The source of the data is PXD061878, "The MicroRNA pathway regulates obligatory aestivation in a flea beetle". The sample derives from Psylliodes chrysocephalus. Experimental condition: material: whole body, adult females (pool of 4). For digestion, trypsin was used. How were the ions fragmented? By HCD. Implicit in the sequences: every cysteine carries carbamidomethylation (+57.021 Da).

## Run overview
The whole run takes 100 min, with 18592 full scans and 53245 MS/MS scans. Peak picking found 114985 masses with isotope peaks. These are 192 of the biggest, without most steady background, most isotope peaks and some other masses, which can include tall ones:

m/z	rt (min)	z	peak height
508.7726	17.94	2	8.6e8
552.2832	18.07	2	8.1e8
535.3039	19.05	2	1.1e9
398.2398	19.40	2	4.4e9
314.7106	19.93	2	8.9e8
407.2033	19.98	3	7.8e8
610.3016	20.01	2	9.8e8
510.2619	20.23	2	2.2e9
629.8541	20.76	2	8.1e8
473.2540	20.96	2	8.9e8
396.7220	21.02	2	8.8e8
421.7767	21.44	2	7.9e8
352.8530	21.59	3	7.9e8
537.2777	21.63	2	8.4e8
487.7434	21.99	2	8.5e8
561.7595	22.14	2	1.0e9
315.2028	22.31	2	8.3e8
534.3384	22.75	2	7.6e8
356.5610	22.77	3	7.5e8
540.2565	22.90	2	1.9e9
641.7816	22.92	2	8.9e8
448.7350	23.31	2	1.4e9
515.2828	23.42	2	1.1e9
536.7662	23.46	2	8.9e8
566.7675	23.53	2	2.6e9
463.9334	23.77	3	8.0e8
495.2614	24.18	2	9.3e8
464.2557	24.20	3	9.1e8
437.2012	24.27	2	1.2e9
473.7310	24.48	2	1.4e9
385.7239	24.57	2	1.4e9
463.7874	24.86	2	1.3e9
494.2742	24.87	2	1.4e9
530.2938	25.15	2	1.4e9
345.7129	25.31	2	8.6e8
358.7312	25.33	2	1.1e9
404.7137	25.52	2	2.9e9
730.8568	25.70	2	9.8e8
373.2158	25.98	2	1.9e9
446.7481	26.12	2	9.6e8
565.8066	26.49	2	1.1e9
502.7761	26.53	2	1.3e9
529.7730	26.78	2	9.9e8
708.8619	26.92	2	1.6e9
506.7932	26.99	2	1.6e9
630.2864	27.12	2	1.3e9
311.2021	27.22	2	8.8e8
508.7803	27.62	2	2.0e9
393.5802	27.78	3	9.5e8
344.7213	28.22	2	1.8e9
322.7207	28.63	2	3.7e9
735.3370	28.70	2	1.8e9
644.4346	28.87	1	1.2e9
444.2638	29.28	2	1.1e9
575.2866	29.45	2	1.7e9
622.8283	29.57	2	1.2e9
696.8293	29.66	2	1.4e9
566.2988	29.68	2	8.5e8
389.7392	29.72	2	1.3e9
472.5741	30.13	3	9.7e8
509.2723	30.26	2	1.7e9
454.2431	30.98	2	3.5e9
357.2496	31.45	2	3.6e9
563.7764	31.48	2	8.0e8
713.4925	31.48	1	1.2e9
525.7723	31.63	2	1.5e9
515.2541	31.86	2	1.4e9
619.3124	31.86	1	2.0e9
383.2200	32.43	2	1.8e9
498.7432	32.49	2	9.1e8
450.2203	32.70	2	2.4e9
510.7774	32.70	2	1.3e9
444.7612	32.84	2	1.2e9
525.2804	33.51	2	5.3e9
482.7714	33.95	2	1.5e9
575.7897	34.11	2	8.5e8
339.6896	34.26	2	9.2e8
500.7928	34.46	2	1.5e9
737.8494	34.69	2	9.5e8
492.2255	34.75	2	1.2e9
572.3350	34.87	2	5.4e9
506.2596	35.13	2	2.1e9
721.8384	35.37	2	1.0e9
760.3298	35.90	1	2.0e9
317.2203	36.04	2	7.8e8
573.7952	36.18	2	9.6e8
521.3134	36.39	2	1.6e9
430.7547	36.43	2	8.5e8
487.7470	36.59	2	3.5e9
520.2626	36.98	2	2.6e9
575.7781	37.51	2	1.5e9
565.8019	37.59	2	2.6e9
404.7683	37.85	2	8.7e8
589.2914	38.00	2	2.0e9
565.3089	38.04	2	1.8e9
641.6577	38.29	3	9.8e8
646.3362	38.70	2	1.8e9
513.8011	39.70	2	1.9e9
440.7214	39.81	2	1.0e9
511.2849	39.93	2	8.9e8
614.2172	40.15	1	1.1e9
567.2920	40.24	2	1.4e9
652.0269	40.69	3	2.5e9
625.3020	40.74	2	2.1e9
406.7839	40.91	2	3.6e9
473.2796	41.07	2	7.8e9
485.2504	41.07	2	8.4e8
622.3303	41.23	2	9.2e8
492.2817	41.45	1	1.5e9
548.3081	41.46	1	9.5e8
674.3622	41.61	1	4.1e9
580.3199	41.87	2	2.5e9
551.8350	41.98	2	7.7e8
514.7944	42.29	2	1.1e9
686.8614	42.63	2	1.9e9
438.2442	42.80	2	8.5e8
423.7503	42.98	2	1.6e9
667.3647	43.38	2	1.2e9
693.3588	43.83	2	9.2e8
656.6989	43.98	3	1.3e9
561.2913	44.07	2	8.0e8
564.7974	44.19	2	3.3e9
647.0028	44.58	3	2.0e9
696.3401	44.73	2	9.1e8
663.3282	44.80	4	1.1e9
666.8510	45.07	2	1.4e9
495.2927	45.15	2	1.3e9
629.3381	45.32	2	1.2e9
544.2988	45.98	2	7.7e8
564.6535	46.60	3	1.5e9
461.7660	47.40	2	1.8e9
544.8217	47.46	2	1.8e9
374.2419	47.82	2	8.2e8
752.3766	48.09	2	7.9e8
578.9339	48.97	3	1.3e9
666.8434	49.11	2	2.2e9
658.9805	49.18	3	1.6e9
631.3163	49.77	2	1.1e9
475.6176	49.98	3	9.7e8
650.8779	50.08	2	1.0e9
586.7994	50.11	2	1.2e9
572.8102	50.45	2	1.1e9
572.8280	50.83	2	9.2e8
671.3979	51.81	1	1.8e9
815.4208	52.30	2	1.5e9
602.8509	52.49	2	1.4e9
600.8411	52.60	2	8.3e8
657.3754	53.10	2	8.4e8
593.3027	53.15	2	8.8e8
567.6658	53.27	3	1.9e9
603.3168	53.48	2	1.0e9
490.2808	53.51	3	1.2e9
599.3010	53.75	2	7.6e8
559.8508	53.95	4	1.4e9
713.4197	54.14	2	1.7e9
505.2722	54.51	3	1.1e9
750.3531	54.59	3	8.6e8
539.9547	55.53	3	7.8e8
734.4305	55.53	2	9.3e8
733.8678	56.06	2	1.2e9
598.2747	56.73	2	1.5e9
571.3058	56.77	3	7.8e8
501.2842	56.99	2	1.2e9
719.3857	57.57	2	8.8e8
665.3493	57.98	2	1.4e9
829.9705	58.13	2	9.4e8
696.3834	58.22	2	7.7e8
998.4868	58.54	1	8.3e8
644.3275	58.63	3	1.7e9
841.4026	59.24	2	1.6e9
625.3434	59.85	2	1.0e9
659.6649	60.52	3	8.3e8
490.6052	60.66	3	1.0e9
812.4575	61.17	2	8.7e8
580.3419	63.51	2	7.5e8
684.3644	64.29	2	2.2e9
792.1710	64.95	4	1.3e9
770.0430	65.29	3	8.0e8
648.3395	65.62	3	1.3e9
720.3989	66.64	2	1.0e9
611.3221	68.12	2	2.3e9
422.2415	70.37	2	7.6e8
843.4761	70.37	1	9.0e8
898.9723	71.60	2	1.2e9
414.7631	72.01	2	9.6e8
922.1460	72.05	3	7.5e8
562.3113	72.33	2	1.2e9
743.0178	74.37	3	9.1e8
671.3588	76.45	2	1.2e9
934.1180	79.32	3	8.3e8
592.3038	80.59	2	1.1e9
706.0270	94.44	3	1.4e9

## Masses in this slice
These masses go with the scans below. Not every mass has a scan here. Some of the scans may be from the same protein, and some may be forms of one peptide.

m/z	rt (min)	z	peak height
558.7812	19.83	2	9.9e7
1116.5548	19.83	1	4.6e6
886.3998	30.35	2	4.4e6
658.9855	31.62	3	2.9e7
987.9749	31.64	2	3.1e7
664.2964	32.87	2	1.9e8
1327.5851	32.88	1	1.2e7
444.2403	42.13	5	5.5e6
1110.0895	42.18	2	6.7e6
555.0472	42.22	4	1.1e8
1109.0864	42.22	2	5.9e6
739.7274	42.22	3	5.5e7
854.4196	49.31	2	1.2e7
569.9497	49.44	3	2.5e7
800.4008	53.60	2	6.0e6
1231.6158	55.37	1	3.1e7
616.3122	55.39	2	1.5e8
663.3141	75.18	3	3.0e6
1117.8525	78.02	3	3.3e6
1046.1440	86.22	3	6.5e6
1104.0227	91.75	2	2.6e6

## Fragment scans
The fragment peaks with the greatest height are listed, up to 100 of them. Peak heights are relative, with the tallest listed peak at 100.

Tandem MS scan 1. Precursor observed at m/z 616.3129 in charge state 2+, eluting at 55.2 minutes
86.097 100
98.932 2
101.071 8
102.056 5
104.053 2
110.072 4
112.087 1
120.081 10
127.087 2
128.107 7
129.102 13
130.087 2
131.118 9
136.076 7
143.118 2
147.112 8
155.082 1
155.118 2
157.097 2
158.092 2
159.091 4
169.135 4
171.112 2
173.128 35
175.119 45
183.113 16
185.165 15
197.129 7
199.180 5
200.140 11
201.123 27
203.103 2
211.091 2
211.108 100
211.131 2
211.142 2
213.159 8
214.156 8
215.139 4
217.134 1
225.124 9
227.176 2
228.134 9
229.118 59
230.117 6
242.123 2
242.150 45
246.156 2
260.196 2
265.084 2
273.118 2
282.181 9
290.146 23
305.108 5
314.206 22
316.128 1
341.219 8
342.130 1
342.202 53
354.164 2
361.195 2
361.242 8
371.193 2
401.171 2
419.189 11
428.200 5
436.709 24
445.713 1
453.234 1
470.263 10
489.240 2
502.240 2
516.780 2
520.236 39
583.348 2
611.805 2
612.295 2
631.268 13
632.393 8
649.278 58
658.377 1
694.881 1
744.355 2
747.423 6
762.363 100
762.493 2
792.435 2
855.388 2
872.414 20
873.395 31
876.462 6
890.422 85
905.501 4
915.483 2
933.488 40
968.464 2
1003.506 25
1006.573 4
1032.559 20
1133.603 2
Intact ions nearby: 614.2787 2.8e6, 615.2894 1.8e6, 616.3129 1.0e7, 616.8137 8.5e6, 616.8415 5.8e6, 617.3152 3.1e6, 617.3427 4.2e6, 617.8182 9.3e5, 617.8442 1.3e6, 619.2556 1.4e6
Rank 1: [Acetyl]-SVIQLETEDR
How sure: 99%
From: Farnesoic acid O-methyl transferase domain-containing protein (PSYICH_LOCUS7491, A0A9P0CVC4)
Fragment matches: 175.119 is y1 | 290.146 is y2 | 419.189 is y3 | 520.236 is y4 | 649.278 is y5 | 762.363 is y6 | 890.422 is y7 | 445.713 is y7(2+) | 1003.506 is y8 | 229.118 is b2 | 342.202 is b3 | 470.263 is b4 | 583.348 is b5 | 158.092 is y1-NH3 | 273.118 is y2-NH3 | 631.268 is y5-H2O | 744.355 is y6-H2O | 872.414 is y7-H2O | 873.395 is y7-NH3 | 436.709 is y7-H2O(2+) | 211.108 is b2-H2O | 453.234 is b4-NH3 | 102.056 is a1 | 201.123 is a2 | 314.206 is a3 | 185.165 is internal VI-CO | 213.159 is internal VI | 214.156 is internal IQ-CO | 242.150 is internal IQ | 341.219 is internal VIQ | 371.193 is internal QLE | 86.097 is L/I immonium | 101.071 is Q immonium | 112.087 is R-NH3 immonium

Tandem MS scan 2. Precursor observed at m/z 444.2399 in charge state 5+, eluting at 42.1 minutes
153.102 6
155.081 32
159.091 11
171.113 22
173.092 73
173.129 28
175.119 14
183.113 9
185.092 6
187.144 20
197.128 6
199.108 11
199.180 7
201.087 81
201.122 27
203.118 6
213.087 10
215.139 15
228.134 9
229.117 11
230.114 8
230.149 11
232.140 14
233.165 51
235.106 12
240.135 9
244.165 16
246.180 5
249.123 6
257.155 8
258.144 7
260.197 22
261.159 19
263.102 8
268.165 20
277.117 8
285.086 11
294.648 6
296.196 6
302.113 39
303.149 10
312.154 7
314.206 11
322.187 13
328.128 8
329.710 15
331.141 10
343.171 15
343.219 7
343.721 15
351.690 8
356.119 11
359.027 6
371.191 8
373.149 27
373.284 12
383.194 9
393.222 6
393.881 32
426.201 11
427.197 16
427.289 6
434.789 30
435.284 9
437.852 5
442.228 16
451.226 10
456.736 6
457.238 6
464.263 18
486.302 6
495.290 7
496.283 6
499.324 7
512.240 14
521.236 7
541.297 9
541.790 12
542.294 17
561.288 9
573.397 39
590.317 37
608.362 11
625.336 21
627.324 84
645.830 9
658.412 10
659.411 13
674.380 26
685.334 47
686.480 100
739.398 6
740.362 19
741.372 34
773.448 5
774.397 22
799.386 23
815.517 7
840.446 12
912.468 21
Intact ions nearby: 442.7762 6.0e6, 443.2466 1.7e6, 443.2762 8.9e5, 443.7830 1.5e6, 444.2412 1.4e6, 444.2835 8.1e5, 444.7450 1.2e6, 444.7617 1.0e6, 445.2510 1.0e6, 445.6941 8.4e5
Rank 1: TKPDVAEVPTPGILNPHEFR
How sure: 99%
From: Farnesoic acid O-methyl transferase domain-containing protein (PSYICH_LOCUS7491, A0A9P0CVC4)
Fragment matches: 175.119 is y1 | 322.187 is y2 | 451.226 is y3 | 294.648 is y4(2+) | 685.334 is y5 | 343.171 is y5(2+) | 229.117 is y5(3+) | 799.386 is y6 | 912.468 is y7 | 456.736 is y7(2+) | 541.790 is y9(2+) | 590.317 is y10(2+) | 393.881 is y10(3+) | 230.149 is b2 | 442.228 is b4 | 541.297 is b5 | 741.372 is b7 | 371.191 is b7(2+) | 840.446 is b8 | 457.238 is y7(2+) isotope | 542.294 is y9(2+) isotope

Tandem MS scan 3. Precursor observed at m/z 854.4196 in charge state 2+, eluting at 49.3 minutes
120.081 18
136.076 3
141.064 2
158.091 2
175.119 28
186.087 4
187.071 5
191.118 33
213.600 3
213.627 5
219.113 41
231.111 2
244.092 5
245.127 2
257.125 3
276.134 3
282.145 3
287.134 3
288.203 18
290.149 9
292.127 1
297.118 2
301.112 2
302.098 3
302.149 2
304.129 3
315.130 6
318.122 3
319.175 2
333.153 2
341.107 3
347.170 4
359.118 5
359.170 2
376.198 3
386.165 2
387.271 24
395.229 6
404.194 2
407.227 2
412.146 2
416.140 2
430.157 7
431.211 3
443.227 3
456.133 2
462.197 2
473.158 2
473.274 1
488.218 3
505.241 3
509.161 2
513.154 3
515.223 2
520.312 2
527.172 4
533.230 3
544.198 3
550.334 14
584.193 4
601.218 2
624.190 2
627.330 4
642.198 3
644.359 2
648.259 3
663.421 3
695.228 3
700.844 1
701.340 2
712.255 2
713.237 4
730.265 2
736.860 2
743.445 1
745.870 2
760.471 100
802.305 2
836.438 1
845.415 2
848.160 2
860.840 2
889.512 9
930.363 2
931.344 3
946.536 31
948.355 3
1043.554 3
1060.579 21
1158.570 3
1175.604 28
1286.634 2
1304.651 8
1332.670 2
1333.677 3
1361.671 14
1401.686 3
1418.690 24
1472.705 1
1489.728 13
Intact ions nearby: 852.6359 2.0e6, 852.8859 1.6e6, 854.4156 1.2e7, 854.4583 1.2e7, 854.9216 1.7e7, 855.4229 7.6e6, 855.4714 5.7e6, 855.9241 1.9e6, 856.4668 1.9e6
Rank 1: AFAGGEDNGEPLYVIR
How sure: 99%
From: Farnesoic acid O-methyl transferase domain-containing protein (PSYICH_LOCUS7491, A0A9P0CVC4)
Fragment matches: 175.119 is y1 | 288.203 is y2 | 387.271 is y3 | 550.334 is y4 | 663.421 is y5 | 760.471 is y6 | 889.512 is y7 | 946.536 is y8 | 1060.579 is y9 | 1175.604 is y10 | 1304.651 is y11 | 1361.671 is y12 | 1418.690 is y13 | 1489.728 is y14 | 219.113 is b2 | 290.149 is b3 | 347.170 is b4 | 404.194 is b5 | 533.230 is b6 | 648.259 is b7 | 158.091 is y1-NH3 | 743.445 is y6-NH3 | 1043.554 is y9-NH3 | 1158.570 is y10-NH3 | 1286.634 is y11-H2O | 700.844 is y13-H2O(2+) | 701.340 is y13-NH3(2+) | 1472.705 is y14-NH3 | 736.860 is y14-NH3(2+) | 515.223 is b6-H2O | 802.305 is b9-NH3 | 930.363 is b10-H2O | 931.344 is b10-NH3 | 191.118 is a2 | 319.175 is a4 | 376.198 is a5 | 505.241 is a6 | 845.415 is p-H2O(2+) | 186.087 is internal AGG | 187.071 is internal GE | 244.092 is internal GGE | 276.134 is internal FAG | 301.112 is internal NGE | 302.098 is internal GED | 315.130 is internal AGGE | 333.153 is internal FAGG | 341.107 is internal EDN-H2O | 359.118 is internal EDN | 416.140 is internal GEDN | 473.274 is internal PLYV | 120.081 is F immonium | 136.076 is Y immonium

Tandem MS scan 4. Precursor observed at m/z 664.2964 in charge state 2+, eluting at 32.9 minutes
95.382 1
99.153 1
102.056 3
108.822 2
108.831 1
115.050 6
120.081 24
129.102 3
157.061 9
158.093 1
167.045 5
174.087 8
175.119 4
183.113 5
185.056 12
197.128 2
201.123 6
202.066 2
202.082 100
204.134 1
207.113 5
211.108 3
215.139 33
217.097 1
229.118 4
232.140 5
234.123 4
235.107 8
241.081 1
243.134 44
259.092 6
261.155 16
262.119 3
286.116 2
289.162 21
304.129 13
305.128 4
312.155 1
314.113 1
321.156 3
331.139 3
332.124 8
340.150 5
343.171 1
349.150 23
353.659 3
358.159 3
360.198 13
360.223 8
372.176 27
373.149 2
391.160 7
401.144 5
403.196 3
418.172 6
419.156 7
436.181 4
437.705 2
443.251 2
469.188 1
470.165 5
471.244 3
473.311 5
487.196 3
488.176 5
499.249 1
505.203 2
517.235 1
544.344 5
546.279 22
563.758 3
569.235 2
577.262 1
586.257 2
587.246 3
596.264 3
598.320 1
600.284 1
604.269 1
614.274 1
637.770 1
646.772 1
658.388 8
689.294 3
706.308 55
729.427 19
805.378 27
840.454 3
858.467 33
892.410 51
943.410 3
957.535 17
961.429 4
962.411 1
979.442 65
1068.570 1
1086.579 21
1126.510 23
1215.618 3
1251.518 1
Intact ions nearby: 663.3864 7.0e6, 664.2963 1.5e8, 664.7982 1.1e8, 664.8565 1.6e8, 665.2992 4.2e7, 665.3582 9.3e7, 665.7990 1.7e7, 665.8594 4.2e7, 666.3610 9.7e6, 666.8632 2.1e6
Rank 1: SNFSSVCWAGGR
How sure: 99%
From: Farnesoic acid O-methyl transferase domain-containing protein (PSYICH_LOCUS7491, A0A9P0CVC4)
Fragment matches: 175.119 is y1 | 232.140 is y2 | 289.162 is y3 | 360.198 is y4 | 546.279 is y5 | 706.308 is y6 | 353.659 is y6(2+) | 805.378 is y7 | 403.196 is y7(2+) | 892.410 is y8 | 979.442 is y9 | 1126.510 is y10 | 563.758 is y10(2+) | 202.082 is b2 | 349.150 is b3 | 436.181 is b4 | 158.093 is y1-NH3 | 343.171 is y4-NH3 | 437.705 is y8-H2O(2+) | 961.429 is y9-H2O | 962.411 is y9-NH3 | 185.056 is b2-NH3 | 331.139 is b3-H2O | 332.124 is b3-NH3 | 418.172 is b4-H2O | 419.156 is b4-NH3 | 505.203 is b5-H2O | 604.269 is b6-H2O | 174.087 is a2 | 321.156 is a3 | 115.050 is internal GG | 207.113 is internal FS-CO | 217.097 is internal FS-H2O | 234.123 is internal NF-CO | 235.107 is internal FS | 262.119 is internal NF | 120.081 is F immonium
Looks chimeric with: LEEVEANAIVGGK (2+), giving 204.134 is y2 | 243.134 is b2 | 261.155 is y3 | 360.223 is y4 | 372.176 is b3 | 471.244 is b4 | 473.311 is y5 | 544.344 is y6 | 600.284 is b5 | 658.388 is y7 | 729.427 is y8 | 858.467 is y9 | 957.535 is y10 | 1086.579 is y11 | 1215.618 is y12

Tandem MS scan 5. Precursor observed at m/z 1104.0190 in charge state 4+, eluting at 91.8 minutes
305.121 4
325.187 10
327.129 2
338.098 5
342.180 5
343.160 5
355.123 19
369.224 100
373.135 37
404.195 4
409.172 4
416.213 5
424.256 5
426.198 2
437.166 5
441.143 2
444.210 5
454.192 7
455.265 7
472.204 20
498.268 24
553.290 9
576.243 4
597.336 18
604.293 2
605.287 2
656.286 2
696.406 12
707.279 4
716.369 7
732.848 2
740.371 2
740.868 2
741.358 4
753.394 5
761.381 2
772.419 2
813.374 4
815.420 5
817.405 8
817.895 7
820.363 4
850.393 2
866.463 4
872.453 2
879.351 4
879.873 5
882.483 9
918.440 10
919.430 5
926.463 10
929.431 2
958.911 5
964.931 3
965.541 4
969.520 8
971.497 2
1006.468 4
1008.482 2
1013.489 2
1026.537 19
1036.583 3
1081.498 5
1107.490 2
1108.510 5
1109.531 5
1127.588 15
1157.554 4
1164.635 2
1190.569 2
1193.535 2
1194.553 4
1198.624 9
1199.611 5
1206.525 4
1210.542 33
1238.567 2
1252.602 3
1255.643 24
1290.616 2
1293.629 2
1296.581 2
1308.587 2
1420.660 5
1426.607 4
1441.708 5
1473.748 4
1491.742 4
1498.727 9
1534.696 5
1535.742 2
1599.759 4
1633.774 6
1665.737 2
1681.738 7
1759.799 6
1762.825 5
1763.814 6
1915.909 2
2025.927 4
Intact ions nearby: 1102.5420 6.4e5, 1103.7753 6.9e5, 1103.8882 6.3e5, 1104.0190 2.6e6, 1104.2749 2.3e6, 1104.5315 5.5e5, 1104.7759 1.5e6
Rank 1: ENEVPPFLSFNDYEPIN[Deamidated]VEYVGVCTGWGATGSWVVEPPR selected as M+1
How sure: 65%
Could also be: ENEVPPFLSFNDYEPINVEYVGVCTGWGATGSWVVEPPR selected as M+2 [20%]
From: Farnesoic acid O-methyl transferase domain-containing protein (PSYICH_LOCUS7491, A0A9P0CVC4)
Fragment matches, taking the likeliest candidate: 369.224 is y3 | 498.268 is y4 | 597.336 is y5 | 696.406 is y6 | 882.483 is y7 | 969.520 is y8 | 1026.537 is y9 | 1127.588 is y10 | 1198.624 is y11 | 1255.643 is y12 | 1441.708 is y13 | 1915.909 is y18 | 373.135 is b3 | 472.204 is b4 | 813.374 is b7 | 926.463 is b8 | 1013.489 is b9 | 1681.738 is b14 | 740.868 is y14-H2O(2+) | 741.358 is y14-NH3(2+) | 355.123 is b3-H2O | 454.192 is b4-H2O | 1534.696 is b13-H2O | 444.210 is a4 | 342.180 is internal PPF | 343.160 is internal NEV | 455.265 is internal PPFL

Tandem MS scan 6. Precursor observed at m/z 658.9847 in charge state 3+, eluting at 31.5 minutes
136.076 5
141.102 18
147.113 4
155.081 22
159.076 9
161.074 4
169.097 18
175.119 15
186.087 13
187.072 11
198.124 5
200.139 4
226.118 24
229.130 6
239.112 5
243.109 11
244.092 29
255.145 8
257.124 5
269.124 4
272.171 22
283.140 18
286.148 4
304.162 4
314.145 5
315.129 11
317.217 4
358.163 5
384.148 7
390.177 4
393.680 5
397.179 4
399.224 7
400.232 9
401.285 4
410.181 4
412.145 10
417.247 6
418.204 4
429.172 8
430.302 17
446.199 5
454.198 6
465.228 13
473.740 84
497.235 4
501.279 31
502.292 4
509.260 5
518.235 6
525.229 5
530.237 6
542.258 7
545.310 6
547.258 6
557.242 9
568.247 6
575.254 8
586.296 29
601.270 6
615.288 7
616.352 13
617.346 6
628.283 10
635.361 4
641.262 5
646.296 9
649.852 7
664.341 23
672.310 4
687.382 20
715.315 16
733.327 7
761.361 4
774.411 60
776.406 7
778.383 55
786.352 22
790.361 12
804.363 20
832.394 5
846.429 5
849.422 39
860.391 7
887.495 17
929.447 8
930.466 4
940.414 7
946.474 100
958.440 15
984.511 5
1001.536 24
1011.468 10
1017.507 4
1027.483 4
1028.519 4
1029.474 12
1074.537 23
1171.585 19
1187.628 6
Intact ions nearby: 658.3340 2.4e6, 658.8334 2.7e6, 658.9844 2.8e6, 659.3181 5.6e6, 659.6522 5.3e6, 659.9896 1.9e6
Rank 1: AGGAGGGFASAPGAPANYTQPR
How sure: 99%
From: Farnesoic acid O-methyl transferase domain-containing protein (PSYICH_LOCUS7491, A0A9P0CVC4)
Fragment matches: 175.119 is y1 | 272.171 is y2 | 400.232 is y3 | 501.279 is y4 | 664.341 is y5 | 778.383 is y6 | 849.422 is y7 | 946.474 is y8 | 473.740 is y8(2+) | 1017.507 is y9 | 509.260 is y9(2+) | 1074.537 is y10 | 1171.585 is y11 | 586.296 is y11(2+) | 186.087 is b3 | 257.124 is b4 | 314.145 is b5 | 575.254 is b8 | 646.296 is b9 | 733.327 is b10 | 804.363 is b11 | 958.440 is b13 | 1029.474 is b14 | 255.145 is y2-NH3 | 761.361 is y6-NH3 | 832.394 is y7-NH3 | 929.447 is y8-NH3 | 465.228 is y8-NH3(2+) | 239.112 is b4-H2O | 410.181 is b7-H2O | 557.242 is b8-H2O | 628.283 is b9-H2O | 715.315 is b10-H2O | 786.352 is b11-H2O | 1011.468 is b14-H2O | 229.130 is a4 | 286.148 is a5 | 547.258 is a8 | 141.102 is internal AP-CO | 155.081 is internal PG | 159.076 is internal AS | 169.097 is internal AP | 198.124 is internal QP-CO | 226.118 is internal QP | 243.109 is internal GGAG | 283.140 is internal PAN | 136.076 is Y immonium
Looks chimeric with: DAGANLSAAQLER (2+), giving 187.072 is b2 | 244.092 is b3 | 304.162 is y2 | 315.129 is b4 | 417.247 is y3 | 429.172 is b5 | 542.258 is b6 | 687.382 is y6 | 774.411 is y7 | 887.495 is y8 | 1001.536 is y9

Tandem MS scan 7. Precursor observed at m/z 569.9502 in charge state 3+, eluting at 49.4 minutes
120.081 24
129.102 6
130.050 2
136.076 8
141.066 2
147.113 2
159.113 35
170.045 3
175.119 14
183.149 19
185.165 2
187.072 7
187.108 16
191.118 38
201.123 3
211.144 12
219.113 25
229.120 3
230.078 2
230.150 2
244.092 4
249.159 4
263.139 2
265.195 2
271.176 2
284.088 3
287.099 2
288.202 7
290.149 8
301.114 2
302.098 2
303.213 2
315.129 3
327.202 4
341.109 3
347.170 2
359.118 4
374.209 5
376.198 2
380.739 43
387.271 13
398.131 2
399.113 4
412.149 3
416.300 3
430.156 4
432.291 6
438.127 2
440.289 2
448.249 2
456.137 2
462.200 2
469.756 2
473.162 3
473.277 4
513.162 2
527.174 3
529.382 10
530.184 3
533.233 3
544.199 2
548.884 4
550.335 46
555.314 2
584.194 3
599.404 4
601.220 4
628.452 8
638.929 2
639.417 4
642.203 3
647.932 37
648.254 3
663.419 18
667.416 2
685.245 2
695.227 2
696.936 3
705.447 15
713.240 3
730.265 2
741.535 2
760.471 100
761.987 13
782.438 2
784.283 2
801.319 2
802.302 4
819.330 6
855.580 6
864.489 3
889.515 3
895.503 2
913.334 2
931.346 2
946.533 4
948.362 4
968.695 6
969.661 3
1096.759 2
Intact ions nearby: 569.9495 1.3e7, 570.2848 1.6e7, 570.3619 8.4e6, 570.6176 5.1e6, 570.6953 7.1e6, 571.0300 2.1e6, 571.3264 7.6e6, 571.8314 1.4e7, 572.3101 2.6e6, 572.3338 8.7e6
Same neutral mass as scan 3, at another charge and at about the same time. Shared peaks include scan 3's y1, y2, y3, y4, y5, y6, y7 and y8.
Rank 1: AFAGGEDNGEPLYVIR
How sure: 99%
From: Farnesoic acid O-methyl transferase domain-containing protein (PSYICH_LOCUS7491, A0A9P0CVC4)
Fragment matches: 175.119 is y1 | 288.202 is y2 | 387.271 is y3 | 550.335 is y4 | 663.419 is y5 | 760.471 is y6 | 380.739 is y6(2+) | 889.515 is y7 | 946.533 is y8 | 219.113 is b2 | 290.149 is b3 | 347.170 is b4 | 533.233 is b6 | 819.330 is b9 | 948.362 is b10 | 271.176 is y2-NH3 | 801.319 is b9-H2O | 802.302 is b9-NH3 | 931.346 is b10-NH3 | 191.118 is a2 | 183.149 is internal PL-CO | 187.072 is internal GE | 211.144 is internal PL | 230.078 is internal DN | 244.092 is internal GGE | 263.139 is internal YV | 284.088 is internal GED-H2O | 287.099 is internal DNG | 301.114 is internal NGE | 302.098 is internal GED | 315.129 is internal AGGE | 341.109 is internal EDN-H2O | 359.118 is internal EDN | 374.209 is internal PLY | 473.277 is internal PLYV | 120.081 is F immonium | 136.076 is Y immonium

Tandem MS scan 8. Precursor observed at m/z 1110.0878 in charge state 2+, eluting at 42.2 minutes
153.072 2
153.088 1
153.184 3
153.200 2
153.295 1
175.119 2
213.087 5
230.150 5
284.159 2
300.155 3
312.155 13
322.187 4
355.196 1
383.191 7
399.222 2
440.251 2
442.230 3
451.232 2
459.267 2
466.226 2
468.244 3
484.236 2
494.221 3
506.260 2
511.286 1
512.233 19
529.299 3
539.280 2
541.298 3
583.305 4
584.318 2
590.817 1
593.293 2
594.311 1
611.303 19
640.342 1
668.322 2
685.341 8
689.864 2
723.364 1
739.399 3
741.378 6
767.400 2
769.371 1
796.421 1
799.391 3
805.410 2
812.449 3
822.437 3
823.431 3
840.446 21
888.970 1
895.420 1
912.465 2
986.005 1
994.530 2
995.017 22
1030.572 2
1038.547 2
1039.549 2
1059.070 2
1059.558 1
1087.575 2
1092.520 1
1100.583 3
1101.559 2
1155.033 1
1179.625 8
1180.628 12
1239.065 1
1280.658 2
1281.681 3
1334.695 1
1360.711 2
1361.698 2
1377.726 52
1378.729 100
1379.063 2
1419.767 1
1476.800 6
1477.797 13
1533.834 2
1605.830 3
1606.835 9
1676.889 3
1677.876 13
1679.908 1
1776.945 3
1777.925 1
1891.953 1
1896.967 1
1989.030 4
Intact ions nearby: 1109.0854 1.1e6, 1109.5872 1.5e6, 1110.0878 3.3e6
Rank 1: TKPDVAEVPTPGILN[Deamidated]PHEFR selected as M+1
How sure: 90%
From: Farnesoic acid O-methyl transferase domain-containing protein (PSYICH_LOCUS7491, A0A9P0CVC4)
Fragment matches: 175.119 is y1 | 322.187 is y2 | 451.232 is y3 | 685.341 is y5 | 1180.628 is y10 | 590.817 is y10(2+) | 1281.681 is y11 | 1378.729 is y12 | 689.864 is y12(2+) | 1477.797 is y13 | 739.399 is y13(2+) | 1606.835 is y14 | 1677.876 is y15 | 1776.945 is y16 | 888.970 is y16(2+) | 1891.953 is y17 | 1989.030 is y18 | 995.017 is y18(2+) | 1059.070 is y19(2+) | 230.150 is b2 | 442.230 is b4 | 541.298 is b5 | 741.378 is b7 | 840.446 is b8 | 1038.547 is b10 | 1533.834 is b15 | 767.400 is b15(2+) | 1896.967 is b18 | 668.322 is y5-NH3 | 1360.711 is y12-H2O | 1361.698 is y12-NH3 | 986.005 is y18-H2O(2+) | 723.364 is b7-H2O | 822.437 is b8-H2O | 823.431 is b8-NH3 | 1100.583 is p-H2O(2+) | 213.087 is internal PD | 300.155 is internal VAE | 312.155 is internal PDV | 383.191 is internal PDVA | 440.251 is internal KPDV | 611.303 is internal PDVAEV | 1039.549 is b10 isotope

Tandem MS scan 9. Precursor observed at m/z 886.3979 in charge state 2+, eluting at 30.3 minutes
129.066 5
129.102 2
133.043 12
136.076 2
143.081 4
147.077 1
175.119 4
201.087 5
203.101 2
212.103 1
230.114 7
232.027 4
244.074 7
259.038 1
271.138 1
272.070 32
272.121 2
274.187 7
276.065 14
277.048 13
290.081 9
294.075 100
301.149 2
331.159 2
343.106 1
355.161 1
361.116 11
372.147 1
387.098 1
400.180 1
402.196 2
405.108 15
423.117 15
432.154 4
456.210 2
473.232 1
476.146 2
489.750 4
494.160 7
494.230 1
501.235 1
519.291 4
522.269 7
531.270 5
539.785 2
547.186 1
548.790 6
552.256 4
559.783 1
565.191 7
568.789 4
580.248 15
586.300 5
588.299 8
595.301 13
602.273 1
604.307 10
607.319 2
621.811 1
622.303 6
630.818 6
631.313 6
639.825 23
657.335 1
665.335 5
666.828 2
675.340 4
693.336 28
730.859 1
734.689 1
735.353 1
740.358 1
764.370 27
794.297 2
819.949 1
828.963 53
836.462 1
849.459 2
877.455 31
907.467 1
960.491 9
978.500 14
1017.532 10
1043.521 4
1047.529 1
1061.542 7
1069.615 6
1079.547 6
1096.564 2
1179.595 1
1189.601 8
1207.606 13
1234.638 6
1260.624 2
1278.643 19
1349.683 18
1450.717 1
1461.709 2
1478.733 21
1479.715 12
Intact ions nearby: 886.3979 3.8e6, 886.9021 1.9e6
Rank 1: AANDAHIALTTQAAECD
How sure: 99%
From: Farnesoic acid O-methyl transferase domain-containing protein (PSYICH_LOCUS7491, A0A9P0CVC4)
Fragment matches: 294.075 is y2 | 423.117 is y3 | 494.160 is y4 | 565.191 is y5 | 794.297 is y7 | 143.081 is b2 | 372.147 is b4 | 580.248 is b6 | 693.336 is b7 | 764.370 is b8 | 877.455 is b9 | 978.500 is b10 | 489.750 is b10(2+) | 1079.547 is b11 | 1207.606 is b12 | 604.307 is b12(2+) | 1278.643 is b13 | 639.825 is b13(2+) | 1349.683 is b14 | 675.340 is b14(2+) | 1478.733 is b15 | 276.065 is y2-H2O | 405.108 is y3-H2O | 476.146 is y4-H2O | 547.186 is y5-H2O | 960.491 is b10-H2O | 1061.542 is b11-H2O | 531.270 is b11-H2O(2+) | 1189.601 is b12-H2O | 595.301 is b12-H2O(2+) | 1260.624 is b13-H2O | 630.818 is b13-H2O(2+) | 631.313 is b13-NH3(2+) | 666.828 is b14-NH3(2+) | 1461.709 is b15-NH3 | 730.859 is b15-H2O(2+) | 552.256 is a6 | 665.335 is a7 | 849.459 is a9 | 201.087 is internal AE | 203.101 is internal TT | 212.103 is internal TQ-H2O | 230.114 is internal TQ | 271.138 is internal QAA | 272.070 is internal EC-H2O | 290.081 is internal EC | 301.149 is internal TQA | 331.159 is internal TTQ | 343.106 is internal AEC-H2O | 361.116 is internal AEC | 400.180 is internal QAAE | 402.196 is internal TTQA | 432.154 is internal AAEC | 133.043 is C(cam) immonium

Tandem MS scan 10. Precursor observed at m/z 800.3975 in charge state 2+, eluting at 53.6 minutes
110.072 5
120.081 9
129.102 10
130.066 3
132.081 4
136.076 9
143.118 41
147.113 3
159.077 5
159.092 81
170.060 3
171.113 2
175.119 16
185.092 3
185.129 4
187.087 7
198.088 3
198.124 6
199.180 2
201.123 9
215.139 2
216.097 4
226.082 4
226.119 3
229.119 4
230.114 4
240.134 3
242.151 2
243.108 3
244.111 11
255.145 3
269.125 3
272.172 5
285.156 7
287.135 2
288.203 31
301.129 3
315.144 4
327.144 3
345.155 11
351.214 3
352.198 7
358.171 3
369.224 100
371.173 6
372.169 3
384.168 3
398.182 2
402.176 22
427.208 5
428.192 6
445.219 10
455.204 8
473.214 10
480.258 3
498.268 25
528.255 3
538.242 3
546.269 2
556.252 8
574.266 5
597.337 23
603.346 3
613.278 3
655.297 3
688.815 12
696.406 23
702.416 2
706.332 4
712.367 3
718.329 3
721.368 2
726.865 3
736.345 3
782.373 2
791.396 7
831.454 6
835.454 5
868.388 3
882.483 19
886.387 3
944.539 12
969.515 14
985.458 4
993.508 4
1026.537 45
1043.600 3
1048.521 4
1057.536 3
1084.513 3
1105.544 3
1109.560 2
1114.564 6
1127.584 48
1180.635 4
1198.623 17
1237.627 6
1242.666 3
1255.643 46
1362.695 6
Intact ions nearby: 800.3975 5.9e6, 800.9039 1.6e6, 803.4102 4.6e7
Rank 1: TGWGATGSWVVEPPR
How sure: 99%
From: Farnesoic acid O-methyl transferase domain-containing protein (PSYICH_LOCUS7491, A0A9P0CVC4)
Fragment matches: 175.119 is y1 | 272.172 is y2 | 369.224 is y3 | 498.268 is y4 | 597.337 is y5 | 696.406 is y6 | 882.483 is y7 | 969.515 is y8 | 1026.537 is y9 | 1127.584 is y10 | 1198.623 is y11 | 1255.643 is y12 | 721.368 is y13(2+) | 159.077 is b2 | 345.155 is b3 | 402.176 is b4 | 473.214 is b5 | 574.266 is b6 | 255.145 is y2-NH3 | 351.214 is y3-H2O | 352.198 is y3-NH3 | 480.258 is y4-H2O | 1237.627 is y12-H2O | 712.367 is y13-H2O(2+) | 327.144 is b3-H2O | 384.168 is b4-H2O | 455.204 is b5-H2O | 556.252 is b6-H2O | 613.278 is b7-H2O | 886.387 is b9-H2O | 985.458 is b10-H2O | 1084.513 is b11-H2O | 445.219 is a5 | 546.269 is a6 | 791.396 is p-H2O(2+) | 201.123 is internal VE-CO | 229.119 is internal VE | 230.114 is internal GAT | 287.135 is internal GATG | 301.129 is internal GWG | 315.144 is internal WGA | 372.169 is internal GWGA | 159.092 is W immonium

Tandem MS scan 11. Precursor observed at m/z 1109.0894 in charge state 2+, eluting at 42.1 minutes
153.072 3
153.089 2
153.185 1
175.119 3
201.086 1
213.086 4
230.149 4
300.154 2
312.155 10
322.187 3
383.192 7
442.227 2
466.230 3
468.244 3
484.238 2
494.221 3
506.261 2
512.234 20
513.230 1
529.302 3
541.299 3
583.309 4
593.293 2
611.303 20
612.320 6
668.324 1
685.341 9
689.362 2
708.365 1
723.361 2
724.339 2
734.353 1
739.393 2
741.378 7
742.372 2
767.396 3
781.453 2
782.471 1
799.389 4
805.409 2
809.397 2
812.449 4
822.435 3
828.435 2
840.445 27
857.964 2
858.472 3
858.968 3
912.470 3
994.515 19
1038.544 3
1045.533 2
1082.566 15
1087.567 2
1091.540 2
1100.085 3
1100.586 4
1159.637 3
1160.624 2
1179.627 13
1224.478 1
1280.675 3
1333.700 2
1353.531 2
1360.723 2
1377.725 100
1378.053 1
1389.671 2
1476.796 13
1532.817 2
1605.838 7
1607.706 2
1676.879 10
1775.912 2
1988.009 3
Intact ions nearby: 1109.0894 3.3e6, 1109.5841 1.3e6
Same neutral mass as scan 2, at another charge and at about the same time. Shared peaks include scan 2's b5, b7, b8, y1, y2, y5, y6 and y7.
Rank 1: TKPDVAEVPTPGILNPHEFR
How sure: 99%
From: Farnesoic acid O-methyl transferase domain-containing protein (PSYICH_LOCUS7491, A0A9P0CVC4)
Fragment matches: 175.119 is y1 | 322.187 is y2 | 685.341 is y5 | 799.389 is y6 | 912.470 is y7 | 1082.566 is y9 | 1179.627 is y10 | 1280.675 is y11 | 1377.725 is y12 | 689.362 is y12(2+) | 1476.796 is y13 | 1605.838 is y14 | 1676.879 is y15 | 1988.009 is y18 | 994.515 is y18(2+) | 230.149 is b2 | 442.227 is b4 | 541.299 is b5 | 741.378 is b7 | 840.445 is b8 | 1038.544 is b10 | 1532.817 is b15 | 723.361 is b7-H2O | 822.435 is b8-H2O | 812.449 is a8 | 1100.085 is p-H2O(2+) | 1100.586 is p-NH3(2+) | 201.086 is internal AE | 213.086 is internal PD | 300.154 is internal VAE | 312.155 is internal PDV | 383.192 is internal PDVA | 512.234 is internal PDVAE | 611.303 is internal PDVAEV

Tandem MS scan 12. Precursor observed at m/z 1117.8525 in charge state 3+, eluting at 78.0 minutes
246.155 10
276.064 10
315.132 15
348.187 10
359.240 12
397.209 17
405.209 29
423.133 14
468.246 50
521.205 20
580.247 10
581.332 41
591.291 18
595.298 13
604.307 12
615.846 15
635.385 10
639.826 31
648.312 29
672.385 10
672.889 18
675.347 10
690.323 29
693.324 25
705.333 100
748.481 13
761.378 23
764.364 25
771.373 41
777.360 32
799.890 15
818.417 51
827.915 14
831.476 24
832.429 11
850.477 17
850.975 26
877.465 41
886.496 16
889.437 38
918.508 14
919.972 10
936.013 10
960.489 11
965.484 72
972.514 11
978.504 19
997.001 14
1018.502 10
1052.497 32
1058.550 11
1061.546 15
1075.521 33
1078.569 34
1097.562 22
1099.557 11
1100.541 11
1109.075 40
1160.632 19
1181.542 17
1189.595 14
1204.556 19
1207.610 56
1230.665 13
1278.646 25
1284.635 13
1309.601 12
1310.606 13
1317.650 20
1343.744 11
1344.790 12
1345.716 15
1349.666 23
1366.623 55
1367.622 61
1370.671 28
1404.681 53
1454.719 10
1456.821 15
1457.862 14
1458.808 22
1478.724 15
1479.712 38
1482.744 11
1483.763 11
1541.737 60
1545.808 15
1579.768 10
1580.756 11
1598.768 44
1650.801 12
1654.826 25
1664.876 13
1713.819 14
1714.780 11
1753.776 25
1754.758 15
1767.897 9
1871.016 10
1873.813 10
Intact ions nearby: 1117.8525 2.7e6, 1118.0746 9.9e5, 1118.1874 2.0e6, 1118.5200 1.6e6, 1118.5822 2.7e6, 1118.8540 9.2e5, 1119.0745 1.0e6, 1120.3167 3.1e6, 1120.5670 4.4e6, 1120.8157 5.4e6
Relative to scan 9, the neutral mass is about 1579.75 Da heavier. The peaks in common include that scan's b10, b12, b12(2+), b13, b13(2+), b14, b14(2+) and b15. Shifted by that mass: scan 9's y2 to 1873.813 (y16 here).
Rank 1: AANDAHIALTTQAAECDPMYEIFLGGWGNSK
How sure: 99%
From: Farnesoic acid O-methyl transferase domain-containing protein (PSYICH_LOCUS7491, A0A9P0CVC4)
Fragment matches: 348.187 is y3 | 405.209 is y4 | 591.291 is y5 | 648.312 is y6 | 705.333 is y7 | 818.417 is y8 | 965.484 is y9 | 1078.569 is y10 | 1370.671 is y12 | 1598.768 is y14 | 799.890 is y14(2+) | 1713.819 is y15 | 1873.813 is y16 | 580.247 is b6 | 693.324 is b7 | 764.364 is b8 | 877.465 is b9 | 978.504 is b10 | 1207.610 is b12 | 604.307 is b12(2+) | 1278.646 is b13 | 639.826 is b13(2+) | 1349.666 is b14 | 675.347 is b14(2+) | 1478.724 is b15 | 1753.776 is b17 | 1580.756 is y14-H2O | 960.489 is b10-H2O | 1061.546 is b11-H2O | 1189.595 is b12-H2O | 595.298 is b12-H2O(2+) | 521.205 is internal PMYE

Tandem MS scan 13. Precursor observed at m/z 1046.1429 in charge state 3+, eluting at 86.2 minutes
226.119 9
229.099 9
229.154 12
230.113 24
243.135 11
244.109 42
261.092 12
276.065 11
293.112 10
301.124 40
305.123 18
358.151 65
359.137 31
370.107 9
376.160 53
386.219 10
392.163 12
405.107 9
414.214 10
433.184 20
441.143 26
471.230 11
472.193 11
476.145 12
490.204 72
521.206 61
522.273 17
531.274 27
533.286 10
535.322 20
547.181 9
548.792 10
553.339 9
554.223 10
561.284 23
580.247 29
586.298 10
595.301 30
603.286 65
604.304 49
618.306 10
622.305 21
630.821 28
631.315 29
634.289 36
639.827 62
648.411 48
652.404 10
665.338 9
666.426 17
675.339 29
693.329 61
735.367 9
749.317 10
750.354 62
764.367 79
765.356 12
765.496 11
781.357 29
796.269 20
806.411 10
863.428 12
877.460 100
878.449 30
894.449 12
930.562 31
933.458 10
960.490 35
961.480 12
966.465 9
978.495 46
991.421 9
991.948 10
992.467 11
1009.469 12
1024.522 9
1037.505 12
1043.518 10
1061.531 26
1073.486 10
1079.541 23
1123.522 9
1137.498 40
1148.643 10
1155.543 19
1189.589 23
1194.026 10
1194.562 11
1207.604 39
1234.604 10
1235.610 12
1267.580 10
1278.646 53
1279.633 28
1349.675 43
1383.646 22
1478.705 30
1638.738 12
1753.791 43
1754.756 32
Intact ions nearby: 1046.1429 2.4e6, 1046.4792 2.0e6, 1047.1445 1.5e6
Relative to scan 12, the neutral mass is about 215.13 Da lighter. The peaks in common include scan 12's b12, b12(2+), b13, b13(2+), b14, b14(2+), b15 and b17. Shifted by that mass: that scan's y5 to 376.160 (y3 here), y6 to 433.184 (y4 here), y7 to 490.204 (y5 here), y8 to 603.286 (y6 here), y9 to 750.354 (y7 here).
Rank 1: AANDAHIALTTQAAECDPMYEIFLGGWGN
How sure: 99%
From: Farnesoic acid O-methyl transferase domain-containing protein (PSYICH_LOCUS7491, A0A9P0CVC4)
Fragment matches: 376.160 is y3 | 433.184 is y4 | 490.204 is y5 | 603.286 is y6 | 750.354 is y7 | 863.428 is y8 | 992.467 is y9 | 1155.543 is y10 | 1383.646 is y12 | 580.247 is b6 | 693.329 is b7 | 764.367 is b8 | 877.460 is b9 | 978.495 is b10 | 1079.541 is b11 | 1207.604 is b12 | 604.304 is b12(2+) | 1278.646 is b13 | 639.827 is b13(2+) | 1349.675 is b14 | 675.339 is b14(2+) | 1478.705 is b15 | 1638.738 is b16 | 1753.791 is b17 | 1137.498 is b21(2+) | 1194.026 is b22(2+) | 1267.580 is b23(2+) | 358.151 is y3-H2O | 359.137 is y3-NH3 | 960.490 is b10-H2O | 961.480 is b10-NH3 | 1061.531 is b11-H2O | 531.274 is b11-H2O(2+) | 1189.589 is b12-H2O | 595.301 is b12-H2O(2+) | 630.821 is b13-H2O(2+) | 631.315 is b13-NH3(2+) | 665.338 is a7 | 229.099 is internal PM | 230.113 is internal TQ | 243.135 is internal EI | 244.109 is internal GW | 276.065 is internal CD | 293.112 is internal YE | 392.163 is internal PMY | 405.107 is internal ECD | 414.214 is internal LGGW | 476.145 is internal AECD | 521.206 is internal PMYE | 634.289 is internal PMYEI | 781.357 is internal PMYEIF

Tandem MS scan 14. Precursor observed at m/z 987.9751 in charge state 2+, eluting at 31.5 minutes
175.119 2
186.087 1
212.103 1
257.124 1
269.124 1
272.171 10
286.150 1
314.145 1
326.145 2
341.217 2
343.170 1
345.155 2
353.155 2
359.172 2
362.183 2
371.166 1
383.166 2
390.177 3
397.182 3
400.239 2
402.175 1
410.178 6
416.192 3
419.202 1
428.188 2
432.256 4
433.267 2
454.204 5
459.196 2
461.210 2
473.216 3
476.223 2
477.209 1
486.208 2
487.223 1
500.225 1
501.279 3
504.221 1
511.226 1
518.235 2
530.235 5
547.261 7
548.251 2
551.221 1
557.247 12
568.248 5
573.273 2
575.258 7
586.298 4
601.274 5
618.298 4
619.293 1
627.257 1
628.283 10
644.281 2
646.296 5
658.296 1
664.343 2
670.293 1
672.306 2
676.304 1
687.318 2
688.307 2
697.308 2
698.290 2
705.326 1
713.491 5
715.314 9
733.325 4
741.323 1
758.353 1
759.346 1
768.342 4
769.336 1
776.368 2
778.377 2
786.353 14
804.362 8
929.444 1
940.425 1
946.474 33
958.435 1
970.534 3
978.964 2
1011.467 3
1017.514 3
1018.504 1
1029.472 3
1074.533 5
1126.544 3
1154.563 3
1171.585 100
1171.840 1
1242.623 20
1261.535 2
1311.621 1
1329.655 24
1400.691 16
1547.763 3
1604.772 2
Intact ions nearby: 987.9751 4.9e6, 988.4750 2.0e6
The same neutral mass as scan 6, at another charge and at about the same time. The peaks in common include that scan's y4, y5, y6, y8, y9, y10, y11 and y11(2+).
Rank 1: AGGAGGGFASAPGAPANYTQPR
How sure: 99%
From: Farnesoic acid O-methyl transferase domain-containing protein (PSYICH_LOCUS7491, A0A9P0CVC4)
Fragment matches: 175.119 is y1 | 272.171 is y2 | 501.279 is y4 | 664.343 is y5 | 778.377 is y6 | 946.474 is y8 | 1017.514 is y9 | 1074.533 is y10 | 1171.585 is y11 | 586.298 is y11(2+) | 1242.623 is y12 | 1329.655 is y13 | 1400.691 is y14 | 1547.763 is y15 | 1604.772 is y16 | 186.087 is b3 | 257.124 is b4 | 314.145 is b5 | 371.166 is b6 | 428.188 is b7 | 575.258 is b8 | 646.296 is b9 | 733.325 is b10 | 804.362 is b11 | 958.435 is b13 | 1029.472 is b14 | 1311.621 is b17 | 929.444 is y8-NH3 | 1154.563 is y11-NH3 | 353.155 is b6-H2O | 410.178 is b7-H2O | 557.247 is b8-H2O | 628.283 is b9-H2O | 715.314 is b10-H2O | 786.353 is b11-H2O | 940.425 is b13-H2O | 1011.467 is b14-H2O | 286.150 is a5 | 343.170 is a6 | 547.261 is a8 | 618.298 is a9 | 705.326 is a10 | 776.368 is a11 | 978.964 is p-H2O(2+)

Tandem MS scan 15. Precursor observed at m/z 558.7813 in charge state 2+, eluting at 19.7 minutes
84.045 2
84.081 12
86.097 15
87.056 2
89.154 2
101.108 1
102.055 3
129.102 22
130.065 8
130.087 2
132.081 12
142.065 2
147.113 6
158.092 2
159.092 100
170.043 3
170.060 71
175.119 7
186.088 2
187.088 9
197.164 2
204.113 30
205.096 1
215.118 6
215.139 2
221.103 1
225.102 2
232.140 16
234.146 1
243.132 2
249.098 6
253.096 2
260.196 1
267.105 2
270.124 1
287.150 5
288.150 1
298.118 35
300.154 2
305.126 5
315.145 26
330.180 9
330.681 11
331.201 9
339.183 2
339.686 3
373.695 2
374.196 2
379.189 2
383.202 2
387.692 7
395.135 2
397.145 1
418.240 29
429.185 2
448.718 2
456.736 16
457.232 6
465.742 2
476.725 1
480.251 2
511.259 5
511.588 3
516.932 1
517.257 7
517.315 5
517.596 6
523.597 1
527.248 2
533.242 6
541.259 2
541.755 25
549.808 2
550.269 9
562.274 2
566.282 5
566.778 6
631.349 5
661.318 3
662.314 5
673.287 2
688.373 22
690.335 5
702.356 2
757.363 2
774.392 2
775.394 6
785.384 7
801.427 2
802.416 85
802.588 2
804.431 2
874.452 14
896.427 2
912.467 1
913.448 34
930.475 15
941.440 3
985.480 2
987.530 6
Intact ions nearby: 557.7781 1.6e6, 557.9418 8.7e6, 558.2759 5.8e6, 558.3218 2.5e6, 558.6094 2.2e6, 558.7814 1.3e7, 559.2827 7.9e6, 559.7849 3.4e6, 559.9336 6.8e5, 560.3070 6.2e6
Rank 1: WQNGNVSVGR
How sure: 99%
From: Farnesoic acid O-methyl transferase domain-containing protein (PSYICH_LOCUS7491, A0A9P0CVC4)
Fragment matches: 175.119 is y1 | 232.140 is y2 | 418.240 is y4 | 631.349 is y6 | 688.373 is y7 | 802.416 is y8 | 930.475 is y9 | 465.742 is y9(2+) | 315.145 is b2 | 429.185 is b3 | 158.092 is y1-NH3 | 785.384 is y8-NH3 | 912.467 is y9-H2O | 913.448 is y9-NH3 | 456.736 is y9-H2O(2+) | 457.232 is y9-NH3(2+) | 298.118 is b2-NH3 | 287.150 is a2 | 550.269 is p-NH3(2+) | 84.045 is Q-NH3 immonium | 87.056 is N immonium | 159.092 is W immonium

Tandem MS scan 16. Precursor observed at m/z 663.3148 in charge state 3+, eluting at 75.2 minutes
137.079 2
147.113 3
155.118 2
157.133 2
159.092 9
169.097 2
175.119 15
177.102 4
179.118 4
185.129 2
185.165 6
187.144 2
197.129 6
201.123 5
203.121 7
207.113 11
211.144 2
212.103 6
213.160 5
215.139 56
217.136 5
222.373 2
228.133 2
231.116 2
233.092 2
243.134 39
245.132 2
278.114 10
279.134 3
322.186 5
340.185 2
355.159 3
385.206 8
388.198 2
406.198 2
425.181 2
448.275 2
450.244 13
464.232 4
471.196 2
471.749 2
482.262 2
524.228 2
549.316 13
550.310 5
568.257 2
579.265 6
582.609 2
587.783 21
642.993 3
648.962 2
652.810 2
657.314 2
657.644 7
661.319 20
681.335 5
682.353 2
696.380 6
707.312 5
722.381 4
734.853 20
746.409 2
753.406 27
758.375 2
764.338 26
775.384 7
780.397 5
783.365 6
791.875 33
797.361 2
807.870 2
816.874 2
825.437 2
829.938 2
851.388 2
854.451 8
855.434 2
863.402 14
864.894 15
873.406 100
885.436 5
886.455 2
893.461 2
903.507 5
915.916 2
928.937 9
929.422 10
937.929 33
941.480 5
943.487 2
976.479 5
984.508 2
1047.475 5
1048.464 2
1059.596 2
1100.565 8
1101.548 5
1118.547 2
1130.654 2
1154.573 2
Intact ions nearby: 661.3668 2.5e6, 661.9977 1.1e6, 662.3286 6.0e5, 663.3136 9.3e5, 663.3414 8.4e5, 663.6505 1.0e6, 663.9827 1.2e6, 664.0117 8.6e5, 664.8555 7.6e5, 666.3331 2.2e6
Rank 1: no peptide assigned

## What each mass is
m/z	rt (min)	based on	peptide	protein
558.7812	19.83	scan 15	WQNGNVSVGR	Farnesoic acid O-methyl transferase domain-containing protein (A0A9P0CVC4)
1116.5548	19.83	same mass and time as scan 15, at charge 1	WQNGNVSVGR	Farnesoic acid O-methyl transferase domain-containing protein (A0A9P0CVC4)
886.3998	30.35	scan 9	AANDAHIALTTQAAECD	Farnesoic acid O-methyl transferase domain-containing protein (A0A9P0CVC4)
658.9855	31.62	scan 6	AGGAGGGFASAPGAPANYTQPR	Farnesoic acid O-methyl transferase domain-containing protein (A0A9P0CVC4)
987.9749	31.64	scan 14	AGGAGGGFASAPGAPANYTQPR	Farnesoic acid O-methyl transferase domain-containing protein (A0A9P0CVC4)
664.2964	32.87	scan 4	SNFSSVCWAGGR	Farnesoic acid O-methyl transferase domain-containing protein (A0A9P0CVC4)
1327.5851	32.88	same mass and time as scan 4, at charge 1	SNFSSVCWAGGR	Farnesoic acid O-methyl transferase domain-containing protein (A0A9P0CVC4)
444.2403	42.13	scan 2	TKPDVAEVPTPGILNPHEFR	Farnesoic acid O-methyl transferase domain-containing protein (A0A9P0CVC4)
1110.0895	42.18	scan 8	TKPDVAEVPTPGILN[Deamidated]PHEFR selected as M+1	Farnesoic acid O-methyl transferase domain-containing protein (A0A9P0CVC4)
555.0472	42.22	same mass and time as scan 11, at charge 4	TKPDVAEVPTPGILNPHEFR	Farnesoic acid O-methyl transferase domain-containing protein (A0A9P0CVC4)
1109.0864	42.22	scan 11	TKPDVAEVPTPGILNPHEFR	Farnesoic acid O-methyl transferase domain-containing protein (A0A9P0CVC4)
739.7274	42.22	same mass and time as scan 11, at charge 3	TKPDVAEVPTPGILNPHEFR	Farnesoic acid O-methyl transferase domain-containing protein (A0A9P0CVC4)
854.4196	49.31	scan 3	AFAGGEDNGEPLYVIR	Farnesoic acid O-methyl transferase domain-containing protein (A0A9P0CVC4)
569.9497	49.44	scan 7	AFAGGEDNGEPLYVIR	Farnesoic acid O-methyl transferase domain-containing protein (A0A9P0CVC4)
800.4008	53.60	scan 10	TGWGATGSWVVEPPR	Farnesoic acid O-methyl transferase domain-containing protein (A0A9P0CVC4)
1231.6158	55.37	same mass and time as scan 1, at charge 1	[Acetyl]-SVIQLETEDR	Farnesoic acid O-methyl transferase domain-containing protein (A0A9P0CVC4)
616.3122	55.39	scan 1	[Acetyl]-SVIQLETEDR	Farnesoic acid O-methyl transferase domain-containing protein (A0A9P0CVC4)
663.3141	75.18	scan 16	unassigned	-
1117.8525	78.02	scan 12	AANDAHIALTTQAAECDPMYEIFLGGWGNSK	Farnesoic acid O-methyl transferase domain-containing protein (A0A9P0CVC4)
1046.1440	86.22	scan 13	AANDAHIALTTQAAECDPMYEIFLGGWGN	Farnesoic acid O-methyl transferase domain-containing protein (A0A9P0CVC4)
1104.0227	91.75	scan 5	ENEVPPFLSFNDYEPIN[Deamidated]VEYVGVCTGWGATGSWVVEPPR selected as M+1 (uncertain)	Farnesoic acid O-methyl transferase domain-containing protein (A0A9P0CVC4)

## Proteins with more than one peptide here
- Scans 1, 2, 3, 4, 5, 6, 7, 8, 9, 10, 11, 12, 13, 14 and 15: 11 peptides of Farnesoic acid O-methyl transferase domain-containing protein (PSYICH_LOCUS7491, A0A9P0CVC4). These scans cover residues 2-11, 30-60, 68-87, 93-175 and 183-198 of its 307 residues.